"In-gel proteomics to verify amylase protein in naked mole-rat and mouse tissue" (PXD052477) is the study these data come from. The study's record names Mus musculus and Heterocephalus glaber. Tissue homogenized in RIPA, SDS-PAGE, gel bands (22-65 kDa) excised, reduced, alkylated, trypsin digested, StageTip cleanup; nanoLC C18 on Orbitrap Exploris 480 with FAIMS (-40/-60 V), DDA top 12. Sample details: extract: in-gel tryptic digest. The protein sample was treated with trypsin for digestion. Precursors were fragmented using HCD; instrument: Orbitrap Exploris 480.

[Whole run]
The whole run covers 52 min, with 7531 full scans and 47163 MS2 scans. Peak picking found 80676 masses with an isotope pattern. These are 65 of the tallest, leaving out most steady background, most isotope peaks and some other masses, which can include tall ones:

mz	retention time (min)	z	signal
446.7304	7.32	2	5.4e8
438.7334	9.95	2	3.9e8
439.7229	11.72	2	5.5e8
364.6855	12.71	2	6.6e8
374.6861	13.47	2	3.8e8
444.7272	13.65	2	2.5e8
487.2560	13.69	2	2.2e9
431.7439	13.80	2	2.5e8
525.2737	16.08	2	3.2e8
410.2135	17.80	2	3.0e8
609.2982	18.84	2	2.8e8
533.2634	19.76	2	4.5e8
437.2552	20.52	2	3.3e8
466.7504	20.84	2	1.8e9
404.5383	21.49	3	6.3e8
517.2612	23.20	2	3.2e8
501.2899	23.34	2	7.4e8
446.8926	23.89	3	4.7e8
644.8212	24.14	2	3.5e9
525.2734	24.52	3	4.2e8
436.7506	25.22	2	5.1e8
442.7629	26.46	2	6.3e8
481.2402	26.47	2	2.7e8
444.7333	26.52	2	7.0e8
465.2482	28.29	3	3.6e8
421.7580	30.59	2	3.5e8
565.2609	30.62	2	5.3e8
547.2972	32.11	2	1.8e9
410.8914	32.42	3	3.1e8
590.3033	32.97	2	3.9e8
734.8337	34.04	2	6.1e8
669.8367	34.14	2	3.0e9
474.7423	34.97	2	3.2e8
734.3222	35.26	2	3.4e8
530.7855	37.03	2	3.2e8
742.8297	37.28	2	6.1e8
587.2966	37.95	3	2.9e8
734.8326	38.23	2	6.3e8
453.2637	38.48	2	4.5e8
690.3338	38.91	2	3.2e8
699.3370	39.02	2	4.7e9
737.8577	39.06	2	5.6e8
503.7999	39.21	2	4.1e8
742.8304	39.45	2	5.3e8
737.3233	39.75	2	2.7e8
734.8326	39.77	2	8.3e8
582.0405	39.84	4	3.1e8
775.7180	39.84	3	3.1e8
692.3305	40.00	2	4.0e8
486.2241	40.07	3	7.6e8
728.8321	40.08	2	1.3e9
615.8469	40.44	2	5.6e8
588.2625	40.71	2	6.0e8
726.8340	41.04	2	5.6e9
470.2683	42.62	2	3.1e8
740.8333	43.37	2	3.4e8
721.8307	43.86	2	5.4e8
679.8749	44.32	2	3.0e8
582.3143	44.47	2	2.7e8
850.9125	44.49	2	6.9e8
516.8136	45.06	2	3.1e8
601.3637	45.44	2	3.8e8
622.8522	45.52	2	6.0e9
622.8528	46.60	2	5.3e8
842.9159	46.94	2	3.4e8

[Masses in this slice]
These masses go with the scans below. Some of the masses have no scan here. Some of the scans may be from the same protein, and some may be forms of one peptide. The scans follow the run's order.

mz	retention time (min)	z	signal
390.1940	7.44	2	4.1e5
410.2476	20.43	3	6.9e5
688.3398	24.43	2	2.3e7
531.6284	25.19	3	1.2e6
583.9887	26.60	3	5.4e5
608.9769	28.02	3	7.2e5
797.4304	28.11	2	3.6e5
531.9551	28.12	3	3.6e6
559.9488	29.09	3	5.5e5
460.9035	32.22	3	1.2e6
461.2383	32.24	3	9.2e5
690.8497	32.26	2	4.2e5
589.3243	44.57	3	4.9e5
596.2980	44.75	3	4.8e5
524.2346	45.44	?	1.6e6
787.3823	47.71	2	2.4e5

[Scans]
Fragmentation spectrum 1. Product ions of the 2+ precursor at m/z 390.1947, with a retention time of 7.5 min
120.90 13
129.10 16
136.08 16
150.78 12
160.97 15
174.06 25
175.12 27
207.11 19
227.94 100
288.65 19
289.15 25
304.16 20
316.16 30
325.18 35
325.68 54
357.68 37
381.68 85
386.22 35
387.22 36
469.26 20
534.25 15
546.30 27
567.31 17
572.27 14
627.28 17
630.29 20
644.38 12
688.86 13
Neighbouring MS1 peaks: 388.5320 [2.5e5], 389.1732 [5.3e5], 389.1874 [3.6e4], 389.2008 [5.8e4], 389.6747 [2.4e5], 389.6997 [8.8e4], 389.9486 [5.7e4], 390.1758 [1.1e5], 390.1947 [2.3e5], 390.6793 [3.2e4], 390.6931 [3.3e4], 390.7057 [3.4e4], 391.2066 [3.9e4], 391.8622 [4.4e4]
Leading candidate: no peptide assigned

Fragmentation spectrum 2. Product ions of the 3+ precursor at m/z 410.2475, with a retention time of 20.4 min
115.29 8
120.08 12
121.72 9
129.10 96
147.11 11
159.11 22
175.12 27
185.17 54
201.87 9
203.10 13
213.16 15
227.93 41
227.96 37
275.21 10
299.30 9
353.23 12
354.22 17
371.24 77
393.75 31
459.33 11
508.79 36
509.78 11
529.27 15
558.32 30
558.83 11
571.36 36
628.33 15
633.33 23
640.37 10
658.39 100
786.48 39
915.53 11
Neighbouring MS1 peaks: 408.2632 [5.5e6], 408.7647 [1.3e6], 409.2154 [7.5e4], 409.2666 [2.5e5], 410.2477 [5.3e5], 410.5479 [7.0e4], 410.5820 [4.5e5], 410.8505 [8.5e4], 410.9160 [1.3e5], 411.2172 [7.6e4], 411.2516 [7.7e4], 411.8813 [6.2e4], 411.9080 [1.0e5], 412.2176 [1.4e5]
Leading candidate: IVTEKSTVPVR
How sure: 99%
Protein: UDP-glucose 6-dehydrogenase (Ugdh, O70475, Mus musculus)
Assigned peaks:
  371.24 y_3+
  185.17 a_2+
  786.48 y_7+
  571.36 y_5+
  508.79 y_9++
  393.75 y_7++
  558.32 y_10++
  175.12 y_1+
  354.22 y_3-NH3+
  213.16 b_2+
  353.23 y_3-H2O+
  915.53 y_8+
  640.37 b_6-H2O+

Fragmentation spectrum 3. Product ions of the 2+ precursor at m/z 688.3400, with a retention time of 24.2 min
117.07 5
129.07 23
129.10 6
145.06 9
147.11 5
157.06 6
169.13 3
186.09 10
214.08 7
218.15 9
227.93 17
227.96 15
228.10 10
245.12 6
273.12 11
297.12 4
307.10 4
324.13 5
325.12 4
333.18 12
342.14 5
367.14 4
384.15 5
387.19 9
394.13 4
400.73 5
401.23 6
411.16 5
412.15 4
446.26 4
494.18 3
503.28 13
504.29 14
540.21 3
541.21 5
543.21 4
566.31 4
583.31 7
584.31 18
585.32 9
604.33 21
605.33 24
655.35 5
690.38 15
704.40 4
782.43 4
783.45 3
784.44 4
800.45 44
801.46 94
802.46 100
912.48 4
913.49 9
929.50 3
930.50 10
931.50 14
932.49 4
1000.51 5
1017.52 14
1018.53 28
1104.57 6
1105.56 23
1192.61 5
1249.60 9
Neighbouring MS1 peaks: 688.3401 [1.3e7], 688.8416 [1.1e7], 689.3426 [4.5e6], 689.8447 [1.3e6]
Leading candidate: not identified

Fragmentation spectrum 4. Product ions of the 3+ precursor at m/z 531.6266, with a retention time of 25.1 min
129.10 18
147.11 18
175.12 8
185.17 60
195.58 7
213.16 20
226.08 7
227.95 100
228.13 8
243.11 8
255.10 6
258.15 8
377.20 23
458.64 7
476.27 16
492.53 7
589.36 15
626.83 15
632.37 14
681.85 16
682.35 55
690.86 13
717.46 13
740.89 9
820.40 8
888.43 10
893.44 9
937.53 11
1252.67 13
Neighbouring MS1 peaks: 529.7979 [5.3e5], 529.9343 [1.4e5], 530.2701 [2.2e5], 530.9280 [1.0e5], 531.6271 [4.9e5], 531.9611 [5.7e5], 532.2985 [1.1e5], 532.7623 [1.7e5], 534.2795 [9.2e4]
Leading candidate: IVQNSNGYKIVTEK
How sure: 99%
Protein: UDP-glucose 6-dehydrogenase (Ugdh, O70475, Mus musculus)
Assigned peaks:
  185.17 a_2+
  682.35 y_12-NH3++
  377.20 y_3+
  213.16 b_2+
  129.10 y_1-H2O+
  147.11 y_1+
  681.85 y_12-H2O++
  476.27 y_4+
  589.36 y_5+
  626.83 y_11++
  1252.67 y_11+
  717.46 y_6+
  690.86 y_12++
  937.53 y_8+
  258.15 y_2-H2O+
  228.13 internal VQ
  243.11 internal QN

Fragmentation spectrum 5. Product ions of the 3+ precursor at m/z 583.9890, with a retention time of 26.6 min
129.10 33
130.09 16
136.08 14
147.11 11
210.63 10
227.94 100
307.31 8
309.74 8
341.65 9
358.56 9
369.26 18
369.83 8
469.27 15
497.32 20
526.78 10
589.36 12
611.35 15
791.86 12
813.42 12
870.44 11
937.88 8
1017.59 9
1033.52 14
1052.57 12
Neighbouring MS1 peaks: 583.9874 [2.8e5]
Leading candidate: RIVQNSN(+0.98)GYKIVTEK
How sure: 99%
Protein: UDP-glucose 6-dehydrogenase (Ugdh, O70475, Mus musculus)
Assigned peaks:
  129.10 y_1-H2O+
  497.32 b_4+
  369.26 b_3+
  130.09 y_1-NH3+
  611.35 b_5+
  469.27 y_8++
  1033.52 b_9+
  136.08 imm Y
  813.42 b_7+
  589.36 y_5+
  1052.57 y_9+
  147.11 y_1+
  870.44 b_8+
  526.78 y_9++

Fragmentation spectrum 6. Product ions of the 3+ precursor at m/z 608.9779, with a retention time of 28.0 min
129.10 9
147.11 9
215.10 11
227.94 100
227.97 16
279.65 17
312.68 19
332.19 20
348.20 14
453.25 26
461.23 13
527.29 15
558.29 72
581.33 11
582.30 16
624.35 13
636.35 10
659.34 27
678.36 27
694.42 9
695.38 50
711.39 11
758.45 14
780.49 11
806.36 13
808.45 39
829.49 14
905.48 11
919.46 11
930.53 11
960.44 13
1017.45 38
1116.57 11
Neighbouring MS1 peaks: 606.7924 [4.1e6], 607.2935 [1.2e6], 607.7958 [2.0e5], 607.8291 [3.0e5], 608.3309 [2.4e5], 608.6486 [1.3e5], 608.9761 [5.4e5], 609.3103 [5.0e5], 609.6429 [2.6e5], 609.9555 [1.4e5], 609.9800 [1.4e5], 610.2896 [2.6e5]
Leading candidate: NPDRVLIGGDETPEGQK
How sure: 99%
Protein: UDP-glucose 6-dehydrogenase (Ugdh, O70475, Mus musculus)
Assigned peaks:
  558.29 y_5+
  695.38 b_6+
  1017.45 y_10+
  659.34 y_6+
  678.36 b_6-NH3+
  453.25 b_9-NH3++
  332.19 y_3+
  279.65 y_5++
  582.30 b_5+
  348.20 b_6++
  960.44 y_9+
  461.23 y_4+
  905.48 b_9-NH3+
  129.10 y_1-H2O+
  147.11 y_1+

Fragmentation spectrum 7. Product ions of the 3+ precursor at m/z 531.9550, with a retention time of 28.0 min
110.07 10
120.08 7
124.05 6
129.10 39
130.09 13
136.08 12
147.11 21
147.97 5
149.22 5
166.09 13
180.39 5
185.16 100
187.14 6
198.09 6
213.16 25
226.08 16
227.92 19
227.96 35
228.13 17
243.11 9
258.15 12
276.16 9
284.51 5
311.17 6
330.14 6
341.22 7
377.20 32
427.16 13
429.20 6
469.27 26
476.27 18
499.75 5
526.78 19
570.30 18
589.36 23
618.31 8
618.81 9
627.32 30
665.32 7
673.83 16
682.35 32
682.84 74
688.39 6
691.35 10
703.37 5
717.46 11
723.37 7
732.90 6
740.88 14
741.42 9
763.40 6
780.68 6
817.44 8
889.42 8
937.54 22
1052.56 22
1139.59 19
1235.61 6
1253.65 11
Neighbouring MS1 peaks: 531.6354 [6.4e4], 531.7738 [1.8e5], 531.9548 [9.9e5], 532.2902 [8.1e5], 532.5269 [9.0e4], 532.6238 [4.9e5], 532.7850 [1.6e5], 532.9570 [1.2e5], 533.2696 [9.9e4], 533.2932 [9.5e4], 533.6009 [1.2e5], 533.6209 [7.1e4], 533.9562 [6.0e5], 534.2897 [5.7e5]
Relative to scan 4, the neutral mass is about 0.99 Da heavier. Shared peaks include scan 4's b_2+, y_1+, y_3+, y_4+, y_5+, y_6+ and y_8+. Shifted by that mass, divided by the ion's charge: that scan's y_11+ to 1253.65, y_11++ to 627.32, y_12++ to 691.35.
Leading candidate: IVQNSN(+0.98)GYKIVTEK
How sure: 99%
Protein: UDP-glucose 6-dehydrogenase (Ugdh, O70475, Mus musculus)
Assigned peaks:
  185.16 a_2+
  682.84 y_12-NH3++
  129.10 y_1-H2O+
  377.20 y_3+
  682.35 y_12-H2O++
  627.32 y_11++
  469.27 y_8++
  213.16 b_2+
  589.36 y_5+
  937.54 y_8+
  1052.56 y_9+
  147.11 y_1+
  526.78 y_9++
  1139.59 y_10+
  476.27 y_4+
  570.30 y_10++
  228.13 internal VQ
  740.88 y_13++
  130.09 y_1-NH3+
  136.08 imm Y
  258.15 y_2-H2O+
  717.46 y_6+
  1253.65 y_11+
  691.35 y_12++
  276.16 y_2+
  243.11 internal QN
  618.81 y_11-NH3++
  618.31 y_11-H2O++
  341.22 b_3+
  1235.61 y_11-H2O+
  330.14 internal QNS

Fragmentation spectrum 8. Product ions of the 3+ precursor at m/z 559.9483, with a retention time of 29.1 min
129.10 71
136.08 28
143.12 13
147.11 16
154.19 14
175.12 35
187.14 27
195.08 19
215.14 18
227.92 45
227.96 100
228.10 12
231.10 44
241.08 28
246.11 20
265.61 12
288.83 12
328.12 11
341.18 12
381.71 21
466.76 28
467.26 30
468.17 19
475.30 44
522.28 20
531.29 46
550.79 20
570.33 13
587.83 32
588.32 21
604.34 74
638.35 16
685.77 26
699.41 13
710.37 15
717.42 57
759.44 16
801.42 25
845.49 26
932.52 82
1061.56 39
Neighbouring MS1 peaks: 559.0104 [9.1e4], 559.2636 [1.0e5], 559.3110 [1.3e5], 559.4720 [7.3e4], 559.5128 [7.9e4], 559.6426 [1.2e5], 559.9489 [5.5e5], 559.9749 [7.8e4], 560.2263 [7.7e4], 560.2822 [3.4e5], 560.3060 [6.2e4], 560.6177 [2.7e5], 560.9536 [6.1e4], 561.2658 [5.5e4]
Leading candidate: EESGTLESQLEATKR
How sure: 99%
Protein: Spectrin alpha chain, non-erythrocytic 1 (Sptan1, A0AAX6TCP1, Heterocephalus glaber)
Assigned peaks:
  932.52 y_8+
  604.34 y_5+
  717.42 y_6+
  531.29 y_9++
  231.10 a_2+
  475.30 y_4+
  1061.56 y_9+
  175.12 y_1+
  587.83 y_10++
  467.26 y_8++ iso1
  241.08 b_2-H2O+
  466.76 y_8++
  187.14 internal TL-CO
  845.49 y_7+
  246.11 internal SGT
  522.28 y_9-H2O++
  215.14 internal TL
  638.35 y_11++
  710.37 y_13++
  699.41 y_6-H2O+
  228.10 internal SGT-H2O

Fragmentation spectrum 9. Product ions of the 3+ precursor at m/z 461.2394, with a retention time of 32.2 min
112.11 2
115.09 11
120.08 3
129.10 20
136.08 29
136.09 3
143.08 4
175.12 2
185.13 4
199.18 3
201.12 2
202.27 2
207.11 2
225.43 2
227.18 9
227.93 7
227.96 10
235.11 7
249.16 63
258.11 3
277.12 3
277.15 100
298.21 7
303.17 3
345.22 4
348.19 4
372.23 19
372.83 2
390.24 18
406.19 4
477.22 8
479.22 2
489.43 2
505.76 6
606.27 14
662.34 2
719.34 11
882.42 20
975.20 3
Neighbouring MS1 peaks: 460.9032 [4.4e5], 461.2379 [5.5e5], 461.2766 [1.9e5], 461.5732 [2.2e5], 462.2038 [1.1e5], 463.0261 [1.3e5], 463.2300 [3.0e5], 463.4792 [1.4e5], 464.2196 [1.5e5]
Leading candidate: AADLKYIEAC(+57.02)AR with an M+1 precursor
How sure: 99%
Protein: UDP-glucose 6-dehydrogenase (Ugdh, O70475, Mus musculus)
Assigned peaks:
  136.08 imm Y
  882.42 y_7+
  606.27 y_5+
  719.34 y_6+
  115.09 a_2+
  477.22 y_4+
  505.76 y_8++
  143.08 b_2+
  406.19 y_3+
  258.11 b_3+
  175.12 y_1+

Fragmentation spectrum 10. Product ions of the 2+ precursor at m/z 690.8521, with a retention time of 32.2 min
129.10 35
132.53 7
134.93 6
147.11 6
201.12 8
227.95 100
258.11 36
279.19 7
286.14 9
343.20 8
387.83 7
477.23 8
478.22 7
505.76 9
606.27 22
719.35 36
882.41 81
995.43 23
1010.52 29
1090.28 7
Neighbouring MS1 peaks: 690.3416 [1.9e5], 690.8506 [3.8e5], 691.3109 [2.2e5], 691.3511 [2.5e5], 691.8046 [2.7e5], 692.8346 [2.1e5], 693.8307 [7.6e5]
Leading candidate: AADLKYIEAC(+57.02)AR
How sure: 99%
Protein: UDP-glucose 6-dehydrogenase (Ugdh, O70475, Mus musculus)
Assigned peaks:
  882.41 y_7+
  719.35 y_6+
  258.11 b_3+
  1010.52 y_8+
  606.27 y_5+
  505.76 y_8++
  477.23 y_4+

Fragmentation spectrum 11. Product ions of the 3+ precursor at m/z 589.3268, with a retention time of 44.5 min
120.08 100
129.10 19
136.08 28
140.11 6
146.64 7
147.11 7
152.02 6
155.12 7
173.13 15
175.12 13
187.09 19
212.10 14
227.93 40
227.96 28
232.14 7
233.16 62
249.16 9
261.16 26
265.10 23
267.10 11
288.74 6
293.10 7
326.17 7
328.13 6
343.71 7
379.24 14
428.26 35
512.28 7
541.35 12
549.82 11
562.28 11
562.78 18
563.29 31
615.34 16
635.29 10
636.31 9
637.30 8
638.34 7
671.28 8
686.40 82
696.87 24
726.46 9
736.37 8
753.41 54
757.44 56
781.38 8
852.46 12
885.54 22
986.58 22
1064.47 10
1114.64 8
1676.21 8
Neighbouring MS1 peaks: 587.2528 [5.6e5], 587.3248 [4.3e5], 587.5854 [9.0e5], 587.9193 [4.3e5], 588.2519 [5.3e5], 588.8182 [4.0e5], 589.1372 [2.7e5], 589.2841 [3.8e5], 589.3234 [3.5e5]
Leading candidate: FLLYDQTKAPPFVAR
How sure: 99%
Protein: Polymerase delta-interacting protein 2 (Poldip2, Q91VA6, Mus musculus)
Assigned peaks:
  120.08 imm F
  686.40 y_6+
  233.16 a_2+
  757.44 y_7+
  753.41 y_13++
  136.08 imm Y
  261.16 b_2+
  696.87 y_12++
  986.58 y_9+
  885.54 y_8+
  615.34 y_11++
  175.12 y_1+
  1114.64 y_10+
  343.71 y_6++
  512.28 internal PPFVA

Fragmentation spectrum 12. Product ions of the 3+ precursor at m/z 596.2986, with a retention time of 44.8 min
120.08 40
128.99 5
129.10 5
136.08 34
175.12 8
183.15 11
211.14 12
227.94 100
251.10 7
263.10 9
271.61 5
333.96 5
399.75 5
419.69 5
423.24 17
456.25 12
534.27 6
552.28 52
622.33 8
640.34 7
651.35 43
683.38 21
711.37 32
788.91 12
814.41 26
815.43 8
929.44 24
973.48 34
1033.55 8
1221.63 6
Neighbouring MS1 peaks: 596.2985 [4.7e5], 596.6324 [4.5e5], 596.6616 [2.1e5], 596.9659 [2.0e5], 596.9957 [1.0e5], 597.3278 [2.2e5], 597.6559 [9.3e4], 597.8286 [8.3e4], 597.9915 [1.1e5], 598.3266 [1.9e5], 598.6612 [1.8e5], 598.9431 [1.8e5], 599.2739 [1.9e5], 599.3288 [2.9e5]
Leading candidate: GRELPSAFDYVEFTR
How sure: 99%
Protein: Spectrin alpha chain, non-erythrocytic 1 (Sptan1, A0AAX6TCP1, Heterocephalus glaber)
Assigned peaks:
  552.28 y_4+
  651.35 y_5+
  120.08 imm F
  973.48 b_9+
  136.08 imm Y
  814.41 y_6+
  929.44 y_7+
  423.24 y_3+
  211.14 internal LP
  456.25 b_4+
  183.15 internal LP-CO
  263.10 internal FD
  622.33 b_6-H2O+
  175.12 y_1+
  640.34 b_6+
  534.27 y_4-H2O+

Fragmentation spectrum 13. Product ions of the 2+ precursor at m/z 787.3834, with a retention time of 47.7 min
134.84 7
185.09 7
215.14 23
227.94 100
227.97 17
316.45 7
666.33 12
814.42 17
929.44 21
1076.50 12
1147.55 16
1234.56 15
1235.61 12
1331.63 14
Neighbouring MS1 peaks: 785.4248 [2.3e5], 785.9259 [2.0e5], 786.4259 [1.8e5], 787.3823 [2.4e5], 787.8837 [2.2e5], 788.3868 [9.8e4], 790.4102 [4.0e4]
Leading candidate: ELPSAFDYVEFTR
How sure: 99%
Protein: Spectrin alpha chain, non-erythrocytic 1 (Sptan1, A0AAX6TCP1, Heterocephalus glaber)
Assigned peaks:
  215.14 a_2+
  929.44 y_7+
  814.42 y_6+
  1147.55 y_9+
  1234.56 y_10+
  1331.63 y_11+
  1076.50 y_8+
  666.33 y_11++
  185.09 internal PS

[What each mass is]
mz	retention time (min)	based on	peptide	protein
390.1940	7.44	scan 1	unknown	-
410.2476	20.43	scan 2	IVTEKSTVPVR	Ugdh
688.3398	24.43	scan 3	unknown	-
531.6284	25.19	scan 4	IVQNSNGYKIVTEK	Ugdh
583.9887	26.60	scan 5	RIVQNSN(+0.98)GYKIVTEK	Ugdh
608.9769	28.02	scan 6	NPDRVLIGGDETPEGQK	Ugdh
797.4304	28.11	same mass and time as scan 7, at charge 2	IVQNSN(+0.98)GYKIVTEK	Ugdh
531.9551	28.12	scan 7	IVQNSN(+0.98)GYKIVTEK	Ugdh
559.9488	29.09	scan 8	EESGTLESQLEATKR	Sptan1
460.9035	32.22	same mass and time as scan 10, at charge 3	AADLKYIEAC(+57.02)AR	Ugdh
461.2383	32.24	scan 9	AADLKYIEAC(+57.02)AR with an M+1 precursor	Ugdh
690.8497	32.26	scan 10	AADLKYIEAC(+57.02)AR	Ugdh
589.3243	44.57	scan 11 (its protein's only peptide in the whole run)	FLLYDQTKAPPFVAR	Poldip2 (rests on one peptide)
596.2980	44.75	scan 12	GRELPSAFDYVEFTR	Sptan1
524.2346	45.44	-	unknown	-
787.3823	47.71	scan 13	ELPSAFDYVEFTR	Sptan1

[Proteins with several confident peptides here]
- Scans 2, 4, 5, 6, 7, 9 and 10: 5 peptides of UDP-glucose 6-dehydrogenase (Ugdh, O70475, Mus musculus). These scans cover residues 103-135 and 174-190 of its 493 residues.
- Scans 8, 12 and 13: 3 peptides of Spectrin alpha chain, non-erythrocytic 1 (Sptan1, A0AAX6TCP1, Heterocephalus glaber). These scans cover residues 2262-2276 and 2479-2493 of its 2498 residues.